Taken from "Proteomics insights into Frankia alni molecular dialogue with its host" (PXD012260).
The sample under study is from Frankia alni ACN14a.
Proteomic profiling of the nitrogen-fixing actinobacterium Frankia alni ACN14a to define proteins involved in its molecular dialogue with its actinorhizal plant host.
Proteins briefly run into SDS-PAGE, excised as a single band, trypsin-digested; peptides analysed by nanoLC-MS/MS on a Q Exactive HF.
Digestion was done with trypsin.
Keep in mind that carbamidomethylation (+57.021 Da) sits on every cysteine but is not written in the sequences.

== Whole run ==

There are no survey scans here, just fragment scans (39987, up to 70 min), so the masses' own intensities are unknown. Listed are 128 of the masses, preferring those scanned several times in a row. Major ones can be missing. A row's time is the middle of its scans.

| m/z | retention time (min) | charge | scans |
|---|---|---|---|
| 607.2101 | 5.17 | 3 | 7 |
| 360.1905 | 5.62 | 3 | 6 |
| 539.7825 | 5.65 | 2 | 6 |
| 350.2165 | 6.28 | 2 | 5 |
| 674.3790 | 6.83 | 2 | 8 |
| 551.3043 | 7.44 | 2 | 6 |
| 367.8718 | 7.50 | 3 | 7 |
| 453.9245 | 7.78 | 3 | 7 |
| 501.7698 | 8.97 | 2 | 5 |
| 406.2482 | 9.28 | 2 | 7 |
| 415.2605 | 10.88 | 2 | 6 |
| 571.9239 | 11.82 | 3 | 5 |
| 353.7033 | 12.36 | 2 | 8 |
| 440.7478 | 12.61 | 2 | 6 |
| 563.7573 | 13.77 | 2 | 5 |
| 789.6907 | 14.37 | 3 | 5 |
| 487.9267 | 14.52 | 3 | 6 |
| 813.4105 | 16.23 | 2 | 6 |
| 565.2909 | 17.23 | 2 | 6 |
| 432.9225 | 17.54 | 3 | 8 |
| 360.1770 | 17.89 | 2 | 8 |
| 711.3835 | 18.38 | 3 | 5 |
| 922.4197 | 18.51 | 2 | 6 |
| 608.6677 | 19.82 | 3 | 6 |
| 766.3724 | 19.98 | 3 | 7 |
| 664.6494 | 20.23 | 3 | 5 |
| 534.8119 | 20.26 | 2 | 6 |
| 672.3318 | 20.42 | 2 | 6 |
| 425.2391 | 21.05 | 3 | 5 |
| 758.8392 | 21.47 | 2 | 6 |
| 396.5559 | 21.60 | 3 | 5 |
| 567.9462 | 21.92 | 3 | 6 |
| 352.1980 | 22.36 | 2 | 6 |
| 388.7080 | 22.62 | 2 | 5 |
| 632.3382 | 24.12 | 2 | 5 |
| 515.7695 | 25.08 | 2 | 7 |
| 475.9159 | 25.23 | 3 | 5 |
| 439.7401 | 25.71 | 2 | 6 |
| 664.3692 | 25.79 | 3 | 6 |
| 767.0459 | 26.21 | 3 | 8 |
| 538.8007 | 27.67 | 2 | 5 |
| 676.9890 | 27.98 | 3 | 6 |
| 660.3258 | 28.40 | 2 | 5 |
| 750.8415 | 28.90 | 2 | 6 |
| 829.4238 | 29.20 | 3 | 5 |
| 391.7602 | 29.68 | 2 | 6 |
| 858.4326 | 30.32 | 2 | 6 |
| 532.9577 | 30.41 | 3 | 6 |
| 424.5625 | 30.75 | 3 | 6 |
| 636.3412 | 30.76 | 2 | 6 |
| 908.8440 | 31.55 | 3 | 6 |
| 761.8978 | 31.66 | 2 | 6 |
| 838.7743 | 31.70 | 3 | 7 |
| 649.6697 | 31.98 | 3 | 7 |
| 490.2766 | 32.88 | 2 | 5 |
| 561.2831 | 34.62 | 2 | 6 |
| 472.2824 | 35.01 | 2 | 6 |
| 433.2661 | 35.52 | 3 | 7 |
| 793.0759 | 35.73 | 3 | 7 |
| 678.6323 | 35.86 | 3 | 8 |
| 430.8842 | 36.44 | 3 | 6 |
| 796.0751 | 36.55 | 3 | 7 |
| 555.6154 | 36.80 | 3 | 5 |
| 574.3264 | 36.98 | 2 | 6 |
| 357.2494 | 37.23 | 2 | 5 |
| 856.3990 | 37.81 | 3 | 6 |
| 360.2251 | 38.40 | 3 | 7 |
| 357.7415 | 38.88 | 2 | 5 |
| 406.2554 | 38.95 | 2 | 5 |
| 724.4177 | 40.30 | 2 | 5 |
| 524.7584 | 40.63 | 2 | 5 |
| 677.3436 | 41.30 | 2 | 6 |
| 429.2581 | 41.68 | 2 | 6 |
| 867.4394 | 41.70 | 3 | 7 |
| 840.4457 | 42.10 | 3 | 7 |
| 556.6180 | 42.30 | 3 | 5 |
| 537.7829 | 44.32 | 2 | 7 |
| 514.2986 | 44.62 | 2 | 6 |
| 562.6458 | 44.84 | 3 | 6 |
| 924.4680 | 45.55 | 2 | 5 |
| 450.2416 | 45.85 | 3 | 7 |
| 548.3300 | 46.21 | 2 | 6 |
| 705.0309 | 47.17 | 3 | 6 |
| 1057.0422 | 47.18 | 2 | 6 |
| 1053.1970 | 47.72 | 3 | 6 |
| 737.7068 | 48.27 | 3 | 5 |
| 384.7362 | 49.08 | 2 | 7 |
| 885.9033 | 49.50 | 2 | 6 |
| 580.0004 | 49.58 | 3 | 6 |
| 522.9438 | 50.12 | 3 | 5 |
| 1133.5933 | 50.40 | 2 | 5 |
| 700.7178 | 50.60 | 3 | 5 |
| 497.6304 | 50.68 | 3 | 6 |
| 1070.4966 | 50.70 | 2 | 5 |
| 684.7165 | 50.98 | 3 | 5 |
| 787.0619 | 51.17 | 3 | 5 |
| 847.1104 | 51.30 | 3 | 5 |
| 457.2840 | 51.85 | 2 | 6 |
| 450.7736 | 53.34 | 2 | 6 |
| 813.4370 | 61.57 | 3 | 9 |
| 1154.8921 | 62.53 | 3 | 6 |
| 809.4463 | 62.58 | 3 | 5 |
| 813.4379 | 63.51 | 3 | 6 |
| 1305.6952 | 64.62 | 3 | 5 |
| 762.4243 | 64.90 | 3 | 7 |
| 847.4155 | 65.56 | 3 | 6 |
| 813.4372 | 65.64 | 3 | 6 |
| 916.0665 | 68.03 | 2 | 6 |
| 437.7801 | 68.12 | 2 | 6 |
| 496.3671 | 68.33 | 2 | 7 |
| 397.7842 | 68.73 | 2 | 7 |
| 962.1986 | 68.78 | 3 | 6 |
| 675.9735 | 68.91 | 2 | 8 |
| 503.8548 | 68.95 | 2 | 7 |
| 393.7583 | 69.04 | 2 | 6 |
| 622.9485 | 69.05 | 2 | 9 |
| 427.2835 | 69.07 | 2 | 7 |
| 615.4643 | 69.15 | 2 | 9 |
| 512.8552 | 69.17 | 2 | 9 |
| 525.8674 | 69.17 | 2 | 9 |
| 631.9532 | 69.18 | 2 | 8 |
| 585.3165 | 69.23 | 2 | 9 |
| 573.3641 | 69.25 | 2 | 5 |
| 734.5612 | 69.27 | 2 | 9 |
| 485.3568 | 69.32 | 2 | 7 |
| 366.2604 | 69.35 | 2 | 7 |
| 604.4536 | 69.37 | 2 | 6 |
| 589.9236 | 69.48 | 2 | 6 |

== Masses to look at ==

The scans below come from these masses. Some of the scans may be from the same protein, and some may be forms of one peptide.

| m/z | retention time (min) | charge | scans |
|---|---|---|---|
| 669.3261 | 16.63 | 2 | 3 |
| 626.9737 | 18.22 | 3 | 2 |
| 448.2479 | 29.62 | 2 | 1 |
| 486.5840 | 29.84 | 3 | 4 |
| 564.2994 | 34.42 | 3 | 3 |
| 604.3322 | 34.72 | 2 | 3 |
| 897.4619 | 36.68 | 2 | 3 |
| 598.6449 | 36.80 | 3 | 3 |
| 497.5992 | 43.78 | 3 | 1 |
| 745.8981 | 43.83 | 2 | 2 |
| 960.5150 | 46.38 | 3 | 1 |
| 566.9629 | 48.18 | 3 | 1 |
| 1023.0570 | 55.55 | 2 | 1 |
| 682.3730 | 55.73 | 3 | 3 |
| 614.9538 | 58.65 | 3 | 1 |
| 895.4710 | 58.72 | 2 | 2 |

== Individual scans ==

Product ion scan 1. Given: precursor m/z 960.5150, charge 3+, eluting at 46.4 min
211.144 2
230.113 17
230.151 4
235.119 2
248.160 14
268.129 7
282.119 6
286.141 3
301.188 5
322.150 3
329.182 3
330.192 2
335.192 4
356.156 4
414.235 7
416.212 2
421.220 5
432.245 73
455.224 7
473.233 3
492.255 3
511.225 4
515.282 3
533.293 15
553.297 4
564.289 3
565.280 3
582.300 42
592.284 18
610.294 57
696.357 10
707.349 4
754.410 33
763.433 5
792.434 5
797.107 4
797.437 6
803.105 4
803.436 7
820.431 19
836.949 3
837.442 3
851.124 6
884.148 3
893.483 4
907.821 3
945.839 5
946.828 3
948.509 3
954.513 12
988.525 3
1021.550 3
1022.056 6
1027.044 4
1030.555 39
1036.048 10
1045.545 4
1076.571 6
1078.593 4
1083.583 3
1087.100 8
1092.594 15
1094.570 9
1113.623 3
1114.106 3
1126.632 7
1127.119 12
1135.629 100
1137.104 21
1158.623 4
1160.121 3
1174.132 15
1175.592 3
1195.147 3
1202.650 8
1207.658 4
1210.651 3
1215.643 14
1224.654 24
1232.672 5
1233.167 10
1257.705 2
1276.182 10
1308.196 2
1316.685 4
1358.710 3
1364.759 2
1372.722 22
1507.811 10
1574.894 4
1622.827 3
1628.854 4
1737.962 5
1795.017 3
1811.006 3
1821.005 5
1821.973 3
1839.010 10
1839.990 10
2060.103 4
Peaks accounted for:
m/z 248.160: y2
m/z 335.192: y3
m/z 432.245: y4
m/z 533.293: y5
m/z 696.357: y6
m/z 1094.570: y10
m/z 1207.658: y11
m/z 1507.811: y14
m/z 754.410: y14++
m/z 1622.827: y15
m/z 2060.103: y20
m/z 1030.555: y20++
m/z 1087.100: y21++
m/z 1135.629: y22++
m/z 1232.672: y24++
m/z 1276.182: y25++
m/z 884.148: y26+++
m/z 907.821: y27+++
m/z 230.113: b3
m/z 329.182: b4
m/z 416.212: b5
m/z 473.233: b6
m/z 610.294: b7
m/z 707.349: b8
m/z 820.431: b9
m/z 988.525: b11
m/z 1045.545: b12
m/z 1158.623: b13
m/z 1257.705: b14
m/z 1372.722: b15
m/z 836.949: b18++
m/z 893.483: b19++
m/z 1036.048: b22++
m/z 1092.594: b23++
m/z 1174.132: b24++
m/z 1224.654: b25++
m/z 1316.685: b27++
m/z 230.151: y2-H2O
m/z 414.235: y4-H2O
m/z 515.282: y5-H2O
m/z 1076.571: y10-H2O
m/z 1021.550: y20-H2O++
m/z 1022.056: y20-NH3++
m/z 1078.593: y21-NH3++
m/z 1126.632: y22-H2O++
m/z 1127.119: y22-NH3++
m/z 1195.147: y23-H2O++
m/z 455.224: b6-H2O
m/z 592.284: b7-H2O
m/z 1027.044: b22-H2O++
m/z 1083.583: b23-H2O++
m/z 1215.643: b25-H2O++
m/z 1358.710: b28-NH3++
m/z 301.188: a4
m/z 582.300: a7
m/z 792.434: a9
m/z 954.513: prec-H2O+++
m/z 211.144: internal PL
m/z 235.119: internal HP
m/z 268.129: internal PST-H2O
m/z 282.119: internal SGH
m/z 286.141: internal PST
m/z 553.297: internal PAGLVD
m/z 1233.167: y24++ M+1
Plausible peptides:
  TGAVSGHPLPAGLVDGSRLPSTIYTPSTK | 99%

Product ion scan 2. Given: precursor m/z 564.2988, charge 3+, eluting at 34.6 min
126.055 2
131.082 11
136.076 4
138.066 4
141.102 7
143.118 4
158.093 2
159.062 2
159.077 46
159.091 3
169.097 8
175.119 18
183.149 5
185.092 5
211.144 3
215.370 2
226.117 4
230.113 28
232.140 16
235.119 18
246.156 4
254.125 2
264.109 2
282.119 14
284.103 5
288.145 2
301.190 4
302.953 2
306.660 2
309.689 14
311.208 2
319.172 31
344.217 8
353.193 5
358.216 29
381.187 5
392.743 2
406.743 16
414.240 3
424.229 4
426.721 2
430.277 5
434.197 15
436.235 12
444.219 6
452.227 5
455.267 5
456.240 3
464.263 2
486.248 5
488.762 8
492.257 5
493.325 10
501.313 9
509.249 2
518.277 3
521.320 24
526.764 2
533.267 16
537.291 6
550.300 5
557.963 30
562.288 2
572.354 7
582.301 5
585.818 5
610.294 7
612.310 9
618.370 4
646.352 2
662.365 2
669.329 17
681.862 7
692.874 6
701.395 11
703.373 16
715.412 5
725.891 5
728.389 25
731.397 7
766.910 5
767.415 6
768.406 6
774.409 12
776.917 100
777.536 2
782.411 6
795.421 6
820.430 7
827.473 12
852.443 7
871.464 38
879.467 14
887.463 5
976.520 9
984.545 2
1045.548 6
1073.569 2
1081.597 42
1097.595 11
Against scan 1, the neutral mass is about 1188.65 Da lighter. Recurring here: that scan's b3, b7, b9 and b12. Shifted by that mass, divided by the ion's charge: that scan's y20 to 871.464 (y9 here), y20++ to 436.235 (y9++ here), y25++ to 681.862 (y14++ here).
Peaks accounted for:
m/z 175.119: y1
m/z 319.172: y3
m/z 434.197: y4
m/z 533.267: y5
m/z 646.352: y6
m/z 703.373: y7
m/z 774.409: y8
m/z 871.464: y9
m/z 436.235: y9++
m/z 984.545: y10
m/z 1081.597: y11
m/z 681.862: y14++
m/z 731.397: y15++
m/z 766.910: y16++
m/z 795.421: y17++
m/z 159.077: b2
m/z 230.113: b3
m/z 610.294: b7
m/z 820.430: b9
m/z 1045.548: b12
m/z 158.093: y1-NH3
m/z 131.082: a2
m/z 582.301: a7
m/z 226.117: internal PAG
m/z 264.109: internal SGH-H2O
m/z 282.119: internal SGH
m/z 381.187: internal VSGH
m/z 767.415: y16++ M+1
Plausible peptides:
  TGAVSGHPLPAGLVDGSR | 99%
Probably co-isolated: ARPPVPPPPIGPAPDGR (3+, m/z 564.32): y2 232.140, y4 444.219, b5 521.320, y6 612.310, b6 618.370, y7 669.329, y8 782.411, y9 879.467, y10 976.520, y11 1073.569

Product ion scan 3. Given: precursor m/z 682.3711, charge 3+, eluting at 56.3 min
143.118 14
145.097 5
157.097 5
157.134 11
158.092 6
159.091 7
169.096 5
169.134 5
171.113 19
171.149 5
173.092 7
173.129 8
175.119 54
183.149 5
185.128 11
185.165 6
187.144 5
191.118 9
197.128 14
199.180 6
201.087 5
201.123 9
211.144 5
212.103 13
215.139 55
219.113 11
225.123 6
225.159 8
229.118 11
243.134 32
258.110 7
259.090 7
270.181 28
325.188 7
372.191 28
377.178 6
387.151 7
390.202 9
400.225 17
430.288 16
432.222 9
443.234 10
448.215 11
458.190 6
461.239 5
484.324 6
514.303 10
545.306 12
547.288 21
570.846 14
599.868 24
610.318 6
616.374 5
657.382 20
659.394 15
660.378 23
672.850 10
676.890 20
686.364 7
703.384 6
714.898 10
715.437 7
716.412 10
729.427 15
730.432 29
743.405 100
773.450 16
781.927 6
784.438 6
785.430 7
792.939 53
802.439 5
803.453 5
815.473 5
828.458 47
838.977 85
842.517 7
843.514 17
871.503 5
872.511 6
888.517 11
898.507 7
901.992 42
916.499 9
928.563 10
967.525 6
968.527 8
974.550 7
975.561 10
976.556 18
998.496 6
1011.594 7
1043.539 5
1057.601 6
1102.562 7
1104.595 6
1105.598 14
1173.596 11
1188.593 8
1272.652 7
Peaks accounted for:
m/z 175.119: y1
m/z 377.178: y3
m/z 448.215: y4
m/z 547.288: y5
m/z 660.378: y6
m/z 773.450: y7
m/z 716.412: b6
m/z 815.473: b7
m/z 872.511: b8
m/z 1102.562: b10
m/z 1173.596: b11
m/z 1272.652: b12
m/z 158.092: y1-NH3
Plausible peptides:
  VRELFAVGDDAVLLVASDR | 90%

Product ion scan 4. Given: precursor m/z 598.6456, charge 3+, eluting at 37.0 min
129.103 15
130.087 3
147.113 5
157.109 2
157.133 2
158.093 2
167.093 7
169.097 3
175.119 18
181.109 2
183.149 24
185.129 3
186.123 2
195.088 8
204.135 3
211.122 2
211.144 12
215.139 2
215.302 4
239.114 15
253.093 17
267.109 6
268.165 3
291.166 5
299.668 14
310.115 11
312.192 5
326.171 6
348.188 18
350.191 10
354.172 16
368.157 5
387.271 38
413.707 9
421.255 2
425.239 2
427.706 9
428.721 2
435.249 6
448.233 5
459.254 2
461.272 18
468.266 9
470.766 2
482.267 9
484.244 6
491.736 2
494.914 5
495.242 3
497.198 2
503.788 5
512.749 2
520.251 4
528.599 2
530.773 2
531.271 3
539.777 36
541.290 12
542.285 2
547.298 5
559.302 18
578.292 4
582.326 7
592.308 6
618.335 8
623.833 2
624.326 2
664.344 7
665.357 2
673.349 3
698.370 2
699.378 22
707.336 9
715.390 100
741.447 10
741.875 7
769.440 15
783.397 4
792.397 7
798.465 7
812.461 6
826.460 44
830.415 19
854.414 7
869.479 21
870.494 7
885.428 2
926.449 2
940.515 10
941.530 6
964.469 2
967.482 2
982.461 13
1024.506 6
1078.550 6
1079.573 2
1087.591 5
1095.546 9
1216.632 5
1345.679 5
Peaks accounted for:
m/z 147.113: y1
m/z 204.135: y2
m/z 291.166: y3
m/z 348.188: y4
m/z 461.272: y5
m/z 299.668: y6++
m/z 699.378: y7
m/z 350.191: y7++
m/z 812.461: y8
m/z 869.479: y9
m/z 435.249: y9++
m/z 940.515: y10
m/z 470.766: y10++
m/z 1087.591: y11
m/z 1216.632: y12
m/z 1345.679: y13
m/z 673.349: y13++
m/z 741.875: y14++
m/z 494.914: y14+++
m/z 792.397: y15++
m/z 528.599: y15+++
m/z 211.144: b2
m/z 312.192: b3
m/z 578.292: b5
m/z 707.336: b6
m/z 354.172: b6++
m/z 854.414: b7
m/z 427.706: b7++
m/z 982.461: b9
m/z 491.736: b9++
m/z 1095.546: b10
m/z 129.103: y1-H2O
m/z 130.087: y1-NH3
m/z 186.123: y2-H2O
m/z 664.344: y13-H2O++
m/z 783.397: y15-H2O++
m/z 183.149: a2
m/z 368.157: internal THE
m/z 497.198: internal THEE
Plausible peptides:
  PLTHEEFAGLTHLGSGK | 99%

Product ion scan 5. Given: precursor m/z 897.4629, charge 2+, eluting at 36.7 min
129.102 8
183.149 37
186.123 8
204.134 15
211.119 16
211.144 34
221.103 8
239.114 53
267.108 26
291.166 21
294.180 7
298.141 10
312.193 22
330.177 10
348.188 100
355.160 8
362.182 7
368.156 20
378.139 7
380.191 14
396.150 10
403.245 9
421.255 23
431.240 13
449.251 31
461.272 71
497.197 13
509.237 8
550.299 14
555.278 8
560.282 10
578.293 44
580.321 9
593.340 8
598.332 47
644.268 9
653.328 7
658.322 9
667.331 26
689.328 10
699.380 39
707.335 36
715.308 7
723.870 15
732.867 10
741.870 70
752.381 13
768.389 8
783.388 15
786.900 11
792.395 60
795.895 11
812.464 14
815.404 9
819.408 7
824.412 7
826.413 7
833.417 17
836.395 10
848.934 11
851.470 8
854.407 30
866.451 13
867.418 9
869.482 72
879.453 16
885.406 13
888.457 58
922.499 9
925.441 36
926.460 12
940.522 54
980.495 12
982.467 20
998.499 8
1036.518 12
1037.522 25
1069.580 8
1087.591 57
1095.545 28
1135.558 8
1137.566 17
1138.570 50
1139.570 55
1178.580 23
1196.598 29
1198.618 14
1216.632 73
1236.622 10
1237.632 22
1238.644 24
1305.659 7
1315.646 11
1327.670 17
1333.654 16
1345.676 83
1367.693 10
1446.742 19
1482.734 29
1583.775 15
Same neutral mass as scan 4, in a different charge state and at about the same time. Shared peaks include that scan's y8, y9, y10, y11, y12, y13, y14++ and y15++.
Peaks accounted for:
m/z 204.134: y2
m/z 291.166: y3
m/z 348.188: y4
m/z 461.272: y5
m/z 598.332: y6
m/z 699.380: y7
m/z 812.464: y8
m/z 869.482: y9
m/z 940.522: y10
m/z 1087.591: y11
m/z 1216.632: y12
m/z 1345.676: y13
m/z 1482.734: y14
m/z 741.870: y14++
m/z 1583.775: y15
m/z 792.395: y15++
m/z 848.934: y16++
m/z 211.144: b2
m/z 312.193: b3
m/z 449.251: b4
m/z 578.293: b5
m/z 707.335: b6
m/z 854.407: b7
m/z 925.441: b8
m/z 982.467: b9
m/z 1095.545: b10
m/z 1196.598: b11
m/z 1333.654: b12
m/z 667.331: b12++
m/z 1446.742: b13
m/z 723.870: b13++
m/z 752.381: b14++
m/z 795.895: b15++
m/z 824.412: b16++
m/z 129.102: y1-H2O
m/z 186.123: y2-H2O
m/z 330.177: y4-H2O
m/z 580.321: y6-H2O
m/z 851.470: y9-H2O
m/z 1069.580: y11-H2O
m/z 1198.618: y12-H2O
m/z 1327.670: y13-H2O
m/z 732.867: y14-H2O++
m/z 783.388: y15-H2O++
m/z 294.180: b3-H2O
m/z 431.240: b4-H2O
m/z 560.282: b5-H2O
m/z 689.328: b6-H2O
m/z 836.395: b7-H2O
m/z 1178.580: b11-H2O
m/z 1315.646: b12-H2O
m/z 658.322: b12-H2O++
m/z 786.900: b15-H2O++
m/z 815.404: b16-H2O++
m/z 183.149: a2
m/z 421.255: a4
m/z 550.299: a5
m/z 826.413: a7
m/z 1305.659: a12
m/z 888.457: prec-H2O++
m/z 211.119: internal TH-CO
m/z 221.103: internal TH-H2O
m/z 239.114: internal TH
m/z 267.108: internal HE
m/z 368.156: internal THE
m/z 378.139: internal HEE-H2O
m/z 396.150: internal HEE
m/z 497.197: internal THEE
Plausible peptides:
  PLTHEEFAGLTHLGSGK | 99%

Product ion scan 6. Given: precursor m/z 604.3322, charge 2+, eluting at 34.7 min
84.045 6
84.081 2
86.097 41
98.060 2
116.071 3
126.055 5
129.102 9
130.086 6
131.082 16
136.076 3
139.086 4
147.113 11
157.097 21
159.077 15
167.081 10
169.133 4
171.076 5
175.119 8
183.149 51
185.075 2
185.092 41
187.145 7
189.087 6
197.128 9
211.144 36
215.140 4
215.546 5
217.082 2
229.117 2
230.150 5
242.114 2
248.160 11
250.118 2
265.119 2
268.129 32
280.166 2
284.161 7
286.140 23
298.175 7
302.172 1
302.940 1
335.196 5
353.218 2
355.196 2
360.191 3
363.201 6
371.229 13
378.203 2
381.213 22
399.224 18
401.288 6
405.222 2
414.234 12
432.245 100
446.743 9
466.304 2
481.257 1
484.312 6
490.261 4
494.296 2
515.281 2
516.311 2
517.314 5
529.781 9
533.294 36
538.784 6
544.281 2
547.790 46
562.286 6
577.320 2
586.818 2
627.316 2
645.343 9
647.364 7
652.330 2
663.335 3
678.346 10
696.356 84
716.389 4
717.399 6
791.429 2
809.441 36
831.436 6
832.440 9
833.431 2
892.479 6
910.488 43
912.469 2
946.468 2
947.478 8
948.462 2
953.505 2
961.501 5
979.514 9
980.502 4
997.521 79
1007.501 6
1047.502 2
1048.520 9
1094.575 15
Relative to scan 1, the neutral mass is about 1671.87 Da lighter. Recurring here: that scan's y2, y3, y4, y5, y6 and y10.
Peaks accounted for:
m/z 147.113: y1
m/z 248.160: y2
m/z 335.196: y3
m/z 432.245: y4
m/z 533.294: y5
m/z 696.356: y6
m/z 809.441: y7
m/z 405.222: y7++
m/z 910.488: y8
m/z 997.521: y9
m/z 1094.575: y10
m/z 547.790: y10++
m/z 211.144: b2
m/z 298.175: b3
m/z 399.224: b4
m/z 129.102: y1-H2O
m/z 130.086: y1-NH3
m/z 230.150: y2-H2O
m/z 414.234: y4-H2O
m/z 515.281: y5-H2O
m/z 678.346: y6-H2O
m/z 791.429: y7-H2O
m/z 892.479: y8-H2O
m/z 446.743: y8-H2O++
m/z 979.514: y9-H2O
m/z 980.502: y9-NH3
m/z 490.261: y9-H2O++
m/z 538.784: y10-H2O++
m/z 280.166: b3-H2O
m/z 381.213: b4-H2O
m/z 494.296: b5-H2O
m/z 183.149: a2
m/z 371.229: a4
m/z 157.097: internal PS-CO
m/z 167.081: internal PS-H2O
m/z 171.076: internal ST-H2O
m/z 185.092: internal PS
m/z 187.145: internal TI-CO
m/z 189.087: internal ST
m/z 197.128: internal TI-H2O
m/z 215.140: internal TI
m/z 265.119: internal YT
m/z 268.129: internal PST-H2O
m/z 284.161: internal STI-H2O
m/z 286.140: internal PST
m/z 302.172: internal STI
m/z 360.191: internal TIY-H2O
m/z 378.203: internal TIY
m/z 562.286: internal PSTIY
m/z 663.335: internal PSTIYT
m/z 84.081: immonium K-NH3
m/z 86.097: immonium L/I
m/z 136.076: immonium Y
Plausible peptides:
  LPSTIYTPSTK | 99%

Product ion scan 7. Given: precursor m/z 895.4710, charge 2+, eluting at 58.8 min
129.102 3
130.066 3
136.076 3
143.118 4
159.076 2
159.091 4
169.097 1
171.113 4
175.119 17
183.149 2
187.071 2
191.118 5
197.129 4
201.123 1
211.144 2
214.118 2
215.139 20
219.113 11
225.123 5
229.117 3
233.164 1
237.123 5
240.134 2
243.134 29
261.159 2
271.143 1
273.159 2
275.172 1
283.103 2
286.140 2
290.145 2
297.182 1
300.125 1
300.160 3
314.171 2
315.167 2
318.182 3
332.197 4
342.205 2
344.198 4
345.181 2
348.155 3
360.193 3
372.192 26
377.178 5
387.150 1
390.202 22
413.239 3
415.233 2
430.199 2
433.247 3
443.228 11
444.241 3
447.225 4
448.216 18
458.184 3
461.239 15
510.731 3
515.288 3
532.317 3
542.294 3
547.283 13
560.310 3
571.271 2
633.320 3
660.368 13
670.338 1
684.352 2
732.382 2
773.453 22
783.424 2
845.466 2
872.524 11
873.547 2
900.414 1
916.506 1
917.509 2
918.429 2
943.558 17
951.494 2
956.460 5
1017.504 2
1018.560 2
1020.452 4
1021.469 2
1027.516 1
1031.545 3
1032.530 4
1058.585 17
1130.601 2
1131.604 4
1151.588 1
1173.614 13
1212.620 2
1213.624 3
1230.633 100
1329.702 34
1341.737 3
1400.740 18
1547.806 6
Against scan 3, this peptide measures about 255.16 Da lighter. Recurring here: scan 3's y1, y3, y4, y5, y6 and y7. Moved by the same mass: that scan's b6 to 461.239 (b4 here), b7 to 560.310 (b5 here), b11 to 918.429 (b9 here).
Peaks accounted for:
m/z 175.119: y1
m/z 290.145: y2
m/z 377.178: y3
m/z 448.216: y4
m/z 547.283: y5
m/z 660.368: y6
m/z 773.453: y7
m/z 872.524: y8
m/z 943.558: y9
m/z 1058.585: y10
m/z 1173.614: y11
m/z 1230.633: y12
m/z 1329.702: y13
m/z 1400.740: y14
m/z 1547.806: y15
m/z 243.134: b2
m/z 390.202: b3
m/z 461.239: b4
m/z 560.310: b5
m/z 918.429: b9
m/z 1212.620: y12-H2O
m/z 225.123: b2-H2O
m/z 372.192: b3-H2O
m/z 443.228: b4-H2O
m/z 542.294: b5-H2O
m/z 900.414: b9-H2O
m/z 215.139: a2
m/z 433.247: a4
m/z 532.317: a5
m/z 143.118: internal AV-CO
m/z 159.076: internal AS
m/z 171.113: internal AV
m/z 187.071: internal DA
m/z 191.118: internal FA-CO
m/z 219.113: internal FA
m/z 233.164: internal LF-CO
m/z 261.159: internal LF
m/z 286.140: internal DAV
m/z 318.182: internal FAV
m/z 332.197: internal LFA
m/z 387.150: internal VGDD
m/z 1213.624: y12-H2O M+1
Plausible peptides:
  ELFAVGDDAVLLVASDR | 99%

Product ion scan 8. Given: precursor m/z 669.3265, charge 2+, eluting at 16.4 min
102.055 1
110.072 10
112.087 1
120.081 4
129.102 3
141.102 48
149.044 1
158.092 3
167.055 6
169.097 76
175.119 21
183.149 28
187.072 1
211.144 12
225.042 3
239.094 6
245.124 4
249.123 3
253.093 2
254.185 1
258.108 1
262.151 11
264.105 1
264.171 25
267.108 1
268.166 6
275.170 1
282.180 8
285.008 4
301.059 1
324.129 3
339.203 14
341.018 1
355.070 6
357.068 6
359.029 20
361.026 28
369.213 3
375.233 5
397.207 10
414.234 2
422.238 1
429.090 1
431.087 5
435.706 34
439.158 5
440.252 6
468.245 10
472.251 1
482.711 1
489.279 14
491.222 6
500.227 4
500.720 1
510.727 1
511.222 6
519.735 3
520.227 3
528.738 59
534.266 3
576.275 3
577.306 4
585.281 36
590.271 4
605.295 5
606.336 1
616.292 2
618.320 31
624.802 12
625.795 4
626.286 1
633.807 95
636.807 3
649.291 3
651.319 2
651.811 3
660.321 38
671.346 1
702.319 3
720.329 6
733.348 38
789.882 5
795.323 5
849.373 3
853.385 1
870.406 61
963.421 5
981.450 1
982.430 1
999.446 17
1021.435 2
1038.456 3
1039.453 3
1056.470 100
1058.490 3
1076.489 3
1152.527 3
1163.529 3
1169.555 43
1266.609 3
Peaks accounted for:
m/z 175.119: y1
m/z 262.151: y2
m/z 375.233: y3
m/z 489.279: y4
m/z 618.320: y5
m/z 733.348: y6
m/z 870.406: y7
m/z 435.706: y7++
m/z 999.446: y8
m/z 500.227: y8++
m/z 1056.470: y9
m/z 528.738: y9++
m/z 1169.555: y10
m/z 585.281: y10++
m/z 1266.609: y11
m/z 633.807: y11++
m/z 169.097: b2
m/z 282.180: b3
m/z 339.203: b4
m/z 468.245: b5
m/z 720.329: b7
m/z 849.373: b8
m/z 963.421: b9
m/z 1163.529: b11
m/z 158.092: y1-NH3
m/z 245.124: y2-NH3
m/z 472.251: y4-NH3
m/z 853.385: y7-NH3
m/z 982.430: y8-NH3
m/z 491.222: y8-H2O++
m/z 1038.456: y9-H2O
m/z 519.735: y9-H2O++
m/z 520.227: y9-NH3++
m/z 1152.527: y10-NH3
m/z 576.275: y10-H2O++
m/z 624.802: y11-H2O++
m/z 264.171: b3-H2O
m/z 702.319: b7-H2O
m/z 1058.490: b10-H2O
m/z 141.102: a2
m/z 254.185: a3
m/z 440.252: a5
m/z 660.321: prec-H2O++
m/z 183.149: internal PI-CO
m/z 187.072: internal GE
m/z 211.144: internal PI
m/z 253.093: internal HD
m/z 267.108: internal EH
m/z 268.166: internal PIG
m/z 324.129: internal GEH
m/z 397.207: internal PIGE
m/z 439.158: internal GEHD
m/z 534.266: internal PIGEH
m/z 649.291: internal PIGEHD
m/z 102.055: immonium E
m/z 110.072: immonium H
m/z 112.087: immonium R-NH3
m/z 1039.453: y9-H2O M+1
Plausible peptides:
  APIGEHDENISR | 99%

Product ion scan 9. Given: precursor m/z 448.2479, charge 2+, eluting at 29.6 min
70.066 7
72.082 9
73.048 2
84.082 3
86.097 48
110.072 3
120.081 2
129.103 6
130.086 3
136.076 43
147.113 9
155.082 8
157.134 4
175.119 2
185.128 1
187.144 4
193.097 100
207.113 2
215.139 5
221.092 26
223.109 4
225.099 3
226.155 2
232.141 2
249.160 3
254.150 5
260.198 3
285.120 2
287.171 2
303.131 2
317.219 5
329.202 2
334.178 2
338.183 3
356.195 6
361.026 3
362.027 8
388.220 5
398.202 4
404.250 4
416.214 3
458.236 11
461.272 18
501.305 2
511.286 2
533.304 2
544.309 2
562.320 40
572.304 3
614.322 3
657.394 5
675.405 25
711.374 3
Peaks accounted for:
m/z 147.113: y1
m/z 260.198: y2
m/z 317.219: y3
m/z 404.250: y4
m/z 461.272: y5
m/z 562.320: y6
m/z 675.405: y7
m/z 221.092: b2
m/z 334.178: b3
m/z 129.103: y1-H2O
m/z 130.086: y1-NH3
m/z 544.309: y6-H2O
m/z 657.394: y7-H2O
m/z 329.202: y7-H2O++
m/z 193.097: a2
m/z 187.144: internal LT-CO
m/z 215.139: internal LT
m/z 303.131: internal TGSG
m/z 84.082: immonium K-NH3
m/z 86.097: immonium L/I
m/z 136.076: immonium Y
Plausible peptides:
  GYLTGSGLK | 99%

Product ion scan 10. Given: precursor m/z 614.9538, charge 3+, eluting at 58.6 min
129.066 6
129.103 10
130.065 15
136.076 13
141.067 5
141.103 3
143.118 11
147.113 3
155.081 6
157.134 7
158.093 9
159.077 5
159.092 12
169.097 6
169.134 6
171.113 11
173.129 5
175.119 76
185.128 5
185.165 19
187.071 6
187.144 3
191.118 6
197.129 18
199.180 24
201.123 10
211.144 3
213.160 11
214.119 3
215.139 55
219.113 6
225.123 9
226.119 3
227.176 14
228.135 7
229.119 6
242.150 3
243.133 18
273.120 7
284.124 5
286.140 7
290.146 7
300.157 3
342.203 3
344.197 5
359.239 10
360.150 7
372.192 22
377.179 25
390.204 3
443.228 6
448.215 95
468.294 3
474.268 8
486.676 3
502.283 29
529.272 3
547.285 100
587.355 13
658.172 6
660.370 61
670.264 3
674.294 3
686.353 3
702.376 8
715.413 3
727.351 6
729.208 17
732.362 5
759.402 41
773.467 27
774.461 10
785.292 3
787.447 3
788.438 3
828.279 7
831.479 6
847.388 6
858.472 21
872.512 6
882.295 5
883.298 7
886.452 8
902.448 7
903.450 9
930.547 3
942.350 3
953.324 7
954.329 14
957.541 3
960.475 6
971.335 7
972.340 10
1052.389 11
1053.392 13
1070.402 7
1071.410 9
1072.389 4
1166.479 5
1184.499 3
Against scan 7, the neutral mass is about 52.91 Da heavier. The peaks in common include scan 7's b2, b3, y1, y2, y3, y4, y5 and y6. Moved by the same mass: scan 7's b9 to 971.335.
Peaks accounted for:
m/z 175.119: y1
m/z 290.146: y2
m/z 377.179: y3
m/z 448.215: y4
m/z 547.285: y5
m/z 660.370: y6
m/z 243.133: b2
m/z 390.204: b3
m/z 732.362: b7
m/z 971.335: b9
m/z 1070.402: b10
m/z 158.093: y1-NH3
m/z 273.120: y2-NH3
m/z 360.150: y3-NH3
m/z 529.272: y5-H2O
m/z 225.123: b2-H2O
m/z 372.192: b3-H2O
m/z 443.228: b4-H2O
m/z 953.324: b9-H2O
m/z 1052.389: b10-H2O
m/z 215.139: a2
m/z 141.067: internal AS-H2O
m/z 143.118: internal AV-CO
m/z 159.077: internal AS
m/z 171.113: internal AV
m/z 185.165: internal VL-CO
m/z 191.118: internal FA-CO
m/z 199.180: internal LL-CO
m/z 213.160: internal VL
m/z 219.113: internal FA
m/z 227.176: internal LL
m/z 228.135: internal AVG
m/z 1053.392: b10-H2O M+1
m/z 1071.410: b10 M+1
Plausible peptides:
  ELFAVGDDAVLLVASDR and an iron(III) ion in place of three protons (+52.911 Da), position not fixed by the fragments | 90%

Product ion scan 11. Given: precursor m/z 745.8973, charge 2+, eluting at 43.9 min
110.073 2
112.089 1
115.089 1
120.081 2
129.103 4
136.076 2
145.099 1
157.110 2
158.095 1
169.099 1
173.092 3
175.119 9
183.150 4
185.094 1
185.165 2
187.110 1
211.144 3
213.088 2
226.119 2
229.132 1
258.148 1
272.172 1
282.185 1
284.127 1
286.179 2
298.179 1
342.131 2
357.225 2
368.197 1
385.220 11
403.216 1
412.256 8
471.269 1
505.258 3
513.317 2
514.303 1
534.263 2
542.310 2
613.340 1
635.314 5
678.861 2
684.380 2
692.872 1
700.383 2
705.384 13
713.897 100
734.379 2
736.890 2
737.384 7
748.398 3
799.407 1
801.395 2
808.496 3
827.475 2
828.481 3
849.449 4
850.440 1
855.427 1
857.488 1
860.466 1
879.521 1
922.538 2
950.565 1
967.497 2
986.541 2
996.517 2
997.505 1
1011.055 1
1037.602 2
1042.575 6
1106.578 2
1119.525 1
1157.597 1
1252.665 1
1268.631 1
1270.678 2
Peaks accounted for:
m/z 175.119: y1
m/z 505.258: y4
m/z 860.466: y7
m/z 1106.578: y9
m/z 385.220: b3
m/z 857.488: b7
m/z 986.541: b8
m/z 157.110: y1-H2O
m/z 158.095: y1-NH3
m/z 229.132: y2-NH3
m/z 471.269: y8-H2O++
m/z 1042.575: y9-CH4SO
m/z 1157.597: y10-CH4SO
m/z 1270.678: y11-CH4SO
m/z 368.197: b3-NH3
m/z 922.538: b8-CH4SO
m/z 357.225: a3
m/z 713.897: prec-CH4SO++
m/z 736.890: prec-H2O++
m/z 737.384: prec-NH3++
m/z 112.089: immonium R-NH3
Plausible peptides:
  RLDM[Oxidation]VLIECVAR | 90%
Probably co-isolated: ANKISPDELGGGTFTLTNTGSR (3+, m/z 746.04): b5 514.303, y5 534.263, y6 635.314, y7 748.398, y8 849.449, b8 855.427, y9 996.517, y13 1268.631

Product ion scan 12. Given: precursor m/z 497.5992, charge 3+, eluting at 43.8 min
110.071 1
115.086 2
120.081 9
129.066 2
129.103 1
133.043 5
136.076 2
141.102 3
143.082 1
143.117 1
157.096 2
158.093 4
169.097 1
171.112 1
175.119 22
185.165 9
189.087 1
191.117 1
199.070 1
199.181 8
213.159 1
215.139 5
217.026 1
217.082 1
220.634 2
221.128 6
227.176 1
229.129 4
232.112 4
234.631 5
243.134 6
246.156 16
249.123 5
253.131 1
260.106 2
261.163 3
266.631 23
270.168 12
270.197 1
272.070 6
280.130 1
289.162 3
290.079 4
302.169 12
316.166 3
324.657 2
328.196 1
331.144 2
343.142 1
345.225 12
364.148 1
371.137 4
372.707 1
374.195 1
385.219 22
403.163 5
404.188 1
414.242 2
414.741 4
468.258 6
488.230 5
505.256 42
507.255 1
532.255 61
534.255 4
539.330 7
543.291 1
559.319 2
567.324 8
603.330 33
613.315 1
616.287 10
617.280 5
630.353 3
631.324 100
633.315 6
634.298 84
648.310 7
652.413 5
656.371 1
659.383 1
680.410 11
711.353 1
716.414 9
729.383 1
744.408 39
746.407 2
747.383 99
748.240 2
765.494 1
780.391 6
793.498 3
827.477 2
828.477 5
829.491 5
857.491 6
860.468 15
The same neutral mass as scan 11, at another charge and at about the same time. Shared peaks include that scan's b3, b7, y1, y4 and y7.
Peaks accounted for:
m/z 175.119: y1
m/z 246.156: y2
m/z 345.225: y3
m/z 505.256: y4
m/z 253.131: y4++
m/z 634.298: y5
m/z 747.383: y6
m/z 374.195: y6++
m/z 860.468: y7
m/z 385.219: b3
m/z 532.255: b4
m/z 266.631: b4++
m/z 631.324: b5
m/z 316.166: b5++
m/z 744.408: b6
m/z 372.707: b6++
m/z 857.491: b7
m/z 158.093: y1-NH3
m/z 229.129: y2-NH3
m/z 328.196: y3-NH3
m/z 488.230: y4-NH3
m/z 616.287: y5-H2O
m/z 468.258: b4-CH4SO
m/z 567.324: b5-CH4SO
m/z 613.315: b5-H2O
m/z 680.410: b6-CH4SO
m/z 793.498: b7-CH4SO
m/z 603.330: a5
m/z 716.414: a6
m/z 829.491: a7
m/z 143.117: internal VA-CO
m/z 171.112: internal VA
m/z 185.165: internal VL-CO
m/z 199.181: internal LI-CO
m/z 213.159: internal VL
m/z 215.139: internal IE-CO
m/z 227.176: internal LI
m/z 232.112: internal CV-CO
m/z 243.134: internal IE
m/z 260.106: internal CV
m/z 272.070: internal EC-H2O
m/z 290.079: internal EC
m/z 331.144: internal CVA
m/z 403.163: internal IEC
m/z 133.043: immonium C(cam)
Plausible peptides:
  RLDM[Oxidation]VLIECVAR | 99%

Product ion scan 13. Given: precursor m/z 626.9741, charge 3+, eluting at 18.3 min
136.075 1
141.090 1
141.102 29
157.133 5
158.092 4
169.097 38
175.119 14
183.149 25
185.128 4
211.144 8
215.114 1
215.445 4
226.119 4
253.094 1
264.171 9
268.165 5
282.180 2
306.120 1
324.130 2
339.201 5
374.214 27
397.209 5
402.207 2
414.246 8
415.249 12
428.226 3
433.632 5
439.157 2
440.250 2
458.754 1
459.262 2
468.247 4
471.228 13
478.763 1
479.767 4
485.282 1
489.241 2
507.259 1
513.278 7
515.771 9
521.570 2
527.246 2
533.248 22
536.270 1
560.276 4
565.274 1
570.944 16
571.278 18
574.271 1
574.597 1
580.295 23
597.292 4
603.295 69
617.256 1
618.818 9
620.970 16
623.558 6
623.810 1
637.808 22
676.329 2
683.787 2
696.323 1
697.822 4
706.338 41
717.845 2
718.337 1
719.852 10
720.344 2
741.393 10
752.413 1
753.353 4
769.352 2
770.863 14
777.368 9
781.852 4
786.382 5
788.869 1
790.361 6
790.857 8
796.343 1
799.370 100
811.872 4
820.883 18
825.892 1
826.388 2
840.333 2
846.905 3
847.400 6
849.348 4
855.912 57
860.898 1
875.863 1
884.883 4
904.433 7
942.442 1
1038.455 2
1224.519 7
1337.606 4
Relative to scan 8, the neutral mass is about 541.26 Da heavier. The peaks in common include that scan's b2, b3, b4, b5, b7 and y1. Shifted by that mass, divided by the ion's charge: scan 8's y7++ to 706.338 (y13++ here), y8++ to 770.863 (y14++ here), y9++ to 799.370 (y15++ here), y10++ to 855.912 (y16++ here), y11++ to 904.433 (y17++ here).
Peaks accounted for:
m/z 175.119: y1
m/z 374.214: y4
m/z 489.241: y5
m/z 560.276: y6
m/z 402.207: y8++
m/z 458.754: y9++
m/z 515.771: y10++
m/z 580.295: y11++
m/z 637.808: y12++
m/z 706.338: y13++
m/z 770.863: y14++
m/z 799.370: y15++
m/z 533.248: y15+++
m/z 855.912: y16++
m/z 570.944: y16+++
m/z 904.433: y17++
m/z 603.295: y17+++
m/z 169.097: b2
m/z 282.180: b3
m/z 339.201: b4
m/z 468.247: b5
m/z 720.344: b7
m/z 753.353: b14++
m/z 788.869: b15++
m/z 158.092: y1-NH3
m/z 215.114: y2-NH3
m/z 471.228: y5-H2O
m/z 786.382: y8-NH3
m/z 507.259: y10-NH3++
m/z 697.822: y13-NH3++
m/z 790.361: y15-H2O++
m/z 790.857: y15-NH3++
m/z 846.905: y16-H2O++
m/z 847.400: y16-NH3++
m/z 264.171: b3-H2O
m/z 141.102: a2
m/z 440.250: a5
m/z 620.970: prec-H2O+++
m/z 183.149: internal PI-CO
m/z 211.144: internal PI
m/z 253.094: internal HD
m/z 268.165: internal PIG
m/z 306.120: internal GEH-H2O
m/z 324.130: internal GEH
m/z 397.209: internal PIGE
m/z 439.157: internal GEHD
m/z 571.278: y16+++ M+1
Plausible peptides:
  APIGEHDENISRADAAGR | 99%

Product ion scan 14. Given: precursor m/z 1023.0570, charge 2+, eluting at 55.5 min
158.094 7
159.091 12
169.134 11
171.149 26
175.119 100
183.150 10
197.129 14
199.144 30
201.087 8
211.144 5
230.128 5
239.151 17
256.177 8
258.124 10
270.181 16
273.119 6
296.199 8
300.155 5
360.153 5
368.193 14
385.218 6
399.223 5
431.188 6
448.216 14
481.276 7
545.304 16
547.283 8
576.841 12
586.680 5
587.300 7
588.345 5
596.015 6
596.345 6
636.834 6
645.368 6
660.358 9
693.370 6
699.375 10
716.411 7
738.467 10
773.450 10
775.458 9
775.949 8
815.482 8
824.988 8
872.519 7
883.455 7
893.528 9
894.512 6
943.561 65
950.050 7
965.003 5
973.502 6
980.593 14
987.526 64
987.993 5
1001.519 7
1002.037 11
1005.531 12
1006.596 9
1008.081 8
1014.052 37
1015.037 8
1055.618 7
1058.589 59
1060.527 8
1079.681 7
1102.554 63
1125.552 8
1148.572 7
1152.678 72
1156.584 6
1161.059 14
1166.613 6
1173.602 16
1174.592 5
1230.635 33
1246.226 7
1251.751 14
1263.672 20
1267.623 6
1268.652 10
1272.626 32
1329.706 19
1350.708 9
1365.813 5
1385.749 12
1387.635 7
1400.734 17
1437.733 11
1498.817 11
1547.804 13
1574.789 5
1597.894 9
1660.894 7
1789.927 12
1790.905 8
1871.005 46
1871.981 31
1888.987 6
Same neutral mass as scan 3, in a different charge state. The peaks in common include scan 3's b6, b7, b10, b11, y1, y4, y5 and y7.
Peaks accounted for:
m/z 175.119: y1
m/z 448.216: y4
m/z 547.283: y5
m/z 660.358: y6
m/z 773.450: y7
m/z 872.519: y8
m/z 943.561: y9
m/z 1058.589: y10
m/z 1230.635: y12
m/z 1329.706: y13
m/z 1400.734: y14
m/z 1547.804: y15
m/z 1660.894: y16
m/z 1789.927: y17
m/z 256.177: b2
m/z 385.218: b3
m/z 645.368: b5
m/z 716.411: b6
m/z 815.482: b7
m/z 987.526: b9
m/z 1102.554: b10
m/z 1173.602: b11
m/z 587.300: b11++
m/z 636.834: b12++
m/z 1385.749: b13
m/z 693.370: b13++
m/z 1498.817: b14
m/z 1597.894: b15
m/z 1871.005: b18
m/z 158.094: y1-NH3
m/z 273.119: y2-NH3
m/z 360.153: y3-NH3
m/z 431.188: y4-NH3
m/z 965.003: y18-NH3++
m/z 239.151: b2-NH3
m/z 368.193: b3-NH3
m/z 481.276: b4-NH3
m/z 699.375: b6-NH3
m/z 1156.584: b11-NH3
m/z 1014.052: prec-H2O++
m/z 399.223: internal DAVL
Plausible peptides:
  VRELFAVGDDAVLLVASDR | 99%
Probably co-isolated: WAFENVAFEAGGVDHSSPGSSFTVGGSIVR (3+, m/z 1023.16): b2 258.124, y6 588.345, y12 1166.613, y13 1263.672, y14 1350.708, y15 1437.733, y16 1574.789

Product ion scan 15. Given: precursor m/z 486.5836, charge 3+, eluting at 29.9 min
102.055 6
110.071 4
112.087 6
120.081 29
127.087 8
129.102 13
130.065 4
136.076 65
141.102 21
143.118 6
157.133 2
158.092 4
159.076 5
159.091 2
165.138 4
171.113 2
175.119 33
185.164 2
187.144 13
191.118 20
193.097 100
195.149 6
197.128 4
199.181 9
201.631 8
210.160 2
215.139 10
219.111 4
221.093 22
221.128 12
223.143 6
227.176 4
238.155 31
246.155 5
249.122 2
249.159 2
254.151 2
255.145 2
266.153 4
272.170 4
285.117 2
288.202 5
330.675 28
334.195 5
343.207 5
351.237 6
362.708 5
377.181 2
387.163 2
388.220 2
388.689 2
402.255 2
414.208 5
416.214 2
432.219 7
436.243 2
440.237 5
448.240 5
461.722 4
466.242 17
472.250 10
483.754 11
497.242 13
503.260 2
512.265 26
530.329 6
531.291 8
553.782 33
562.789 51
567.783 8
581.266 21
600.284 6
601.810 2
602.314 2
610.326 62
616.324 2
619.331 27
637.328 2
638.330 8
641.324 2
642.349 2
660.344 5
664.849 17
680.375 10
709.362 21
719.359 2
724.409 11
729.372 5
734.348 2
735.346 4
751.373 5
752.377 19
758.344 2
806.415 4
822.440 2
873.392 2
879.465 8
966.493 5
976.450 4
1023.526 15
Against scan 9, the neutral mass is about 562.25 Da heavier. Shared peaks include scan 9's b2. Moved by the same mass: that scan's y1 to 709.362 (y5 here), y2 to 822.440 (y6 here), y3 to 879.465 (y7 here), y4 to 966.493 (y8 here), y5 to 1023.526 (y9 here).
Peaks accounted for:
m/z 175.119: y1
m/z 466.242: y3
m/z 581.266: y4
m/z 709.362: y5
m/z 822.440: y6
m/z 879.465: y7
m/z 440.237: y7++
m/z 966.493: y8
m/z 483.754: y8++
m/z 1023.526: y9
m/z 512.265: y9++
m/z 562.789: y10++
m/z 619.331: y11++
m/z 221.093: b2
m/z 158.092: y1-NH3
m/z 503.260: y9-H2O++
m/z 553.782: y10-H2O++
m/z 610.326: y11-H2O++
m/z 193.097: a2
m/z 729.372: prec++
m/z 143.118: internal GL-CO
m/z 159.076: internal TG
m/z 171.113: internal GL
m/z 187.144: internal LT-CO
m/z 197.128: internal LT-H2O
m/z 215.139: internal LT
m/z 112.087: immonium R-NH3
m/z 136.076: immonium Y
Plausible peptides:
  GYLTGSGLKDYQR | 99%

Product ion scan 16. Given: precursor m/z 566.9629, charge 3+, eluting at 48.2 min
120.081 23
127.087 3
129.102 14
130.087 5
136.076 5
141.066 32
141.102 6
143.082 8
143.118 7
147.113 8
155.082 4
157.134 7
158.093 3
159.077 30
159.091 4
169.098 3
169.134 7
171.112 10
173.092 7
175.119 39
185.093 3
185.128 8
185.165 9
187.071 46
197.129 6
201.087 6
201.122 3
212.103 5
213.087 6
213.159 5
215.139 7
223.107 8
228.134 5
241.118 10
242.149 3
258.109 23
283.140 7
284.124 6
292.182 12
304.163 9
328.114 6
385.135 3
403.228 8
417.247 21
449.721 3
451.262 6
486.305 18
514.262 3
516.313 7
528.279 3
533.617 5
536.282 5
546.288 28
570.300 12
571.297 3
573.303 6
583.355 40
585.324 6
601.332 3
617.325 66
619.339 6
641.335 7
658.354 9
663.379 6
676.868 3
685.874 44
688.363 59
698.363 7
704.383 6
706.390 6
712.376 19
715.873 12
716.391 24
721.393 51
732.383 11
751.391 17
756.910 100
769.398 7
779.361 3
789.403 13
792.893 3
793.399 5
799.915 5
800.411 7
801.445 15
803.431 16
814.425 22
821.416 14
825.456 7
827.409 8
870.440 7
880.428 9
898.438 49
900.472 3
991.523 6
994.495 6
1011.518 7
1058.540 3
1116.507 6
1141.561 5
Peaks accounted for:
m/z 175.119: y1
m/z 304.163: y2
m/z 417.247: y3
m/z 546.288: y4
m/z 617.325: y5
m/z 688.363: y6
m/z 801.445: y7
m/z 1058.540: y10
m/z 685.874: y13++
m/z 721.393: y14++
m/z 756.910: y15++
m/z 814.425: y16++
m/z 187.071: b2
m/z 258.109: b3
m/z 641.335: b7
m/z 698.363: b8
m/z 769.398: b9
m/z 898.438: b10
m/z 449.721: b10++
m/z 1011.518: b11
m/z 158.093: y1-NH3
m/z 528.279: y4-H2O
m/z 570.300: y11-H2O++
m/z 676.868: y13-H2O++
m/z 751.391: b9-H2O
m/z 880.428: b10-H2O
m/z 994.495: b11-NH3
m/z 159.077: a2
m/z 870.440: a10
m/z 143.082: internal AA
m/z 157.134: internal LA-CO
m/z 173.092: internal AE-CO
m/z 185.128: internal LA
m/z 201.087: internal AE
m/z 228.134: internal VGA
Plausible peptides:
  ADAAGRVGAELAAELER | 99%

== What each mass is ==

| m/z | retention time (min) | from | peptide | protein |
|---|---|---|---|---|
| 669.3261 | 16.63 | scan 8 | APIGEHDENISR | purC |
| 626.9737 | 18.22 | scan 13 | APIGEHDENISRADAAGR | purC |
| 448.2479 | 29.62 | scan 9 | GYLTGSGLK | purC |
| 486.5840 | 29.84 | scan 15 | GYLTGSGLKDYQR | purC |
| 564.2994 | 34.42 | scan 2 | TGAVSGHPLPAGLVDGSR | purC |
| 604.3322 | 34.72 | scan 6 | LPSTIYTPSTK | purC |
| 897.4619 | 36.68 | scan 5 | PLTHEEFAGLTHLGSGK | purC |
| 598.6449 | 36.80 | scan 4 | PLTHEEFAGLTHLGSGK | purC |
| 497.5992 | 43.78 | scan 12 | RLDM[Oxidation]VLIECVAR | purC |
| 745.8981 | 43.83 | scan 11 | RLDM[Oxidation]VLIECVAR | purC |
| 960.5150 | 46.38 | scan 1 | TGAVSGHPLPAGLVDGSRLPSTIYTPSTK | purC |
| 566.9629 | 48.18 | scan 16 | ADAAGRVGAELAAELER | purC |
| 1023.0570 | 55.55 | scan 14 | VRELFAVGDDAVLLVASDR | purC |
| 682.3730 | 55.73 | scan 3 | VRELFAVGDDAVLLVASDR | purC |
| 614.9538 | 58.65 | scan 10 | ELFAVGDDAVLLVASDR + an iron(III) ion in place of three protons (+52.911 Da) (site open) | purC |
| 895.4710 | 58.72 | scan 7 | ELFAVGDDAVLLVASDR | purC |

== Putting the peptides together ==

- Scans 1, 2, 3, 4, 5, 6, 7, 8, 9, 10, 11, 12, 13, 14, 15 and 16: 12 peptides of Phosphoribosylaminoimidazole-succinocarboxamide synthase (purC, Q0RB96). These scans cover residues 2-37 and 103-185 of its 303 residues.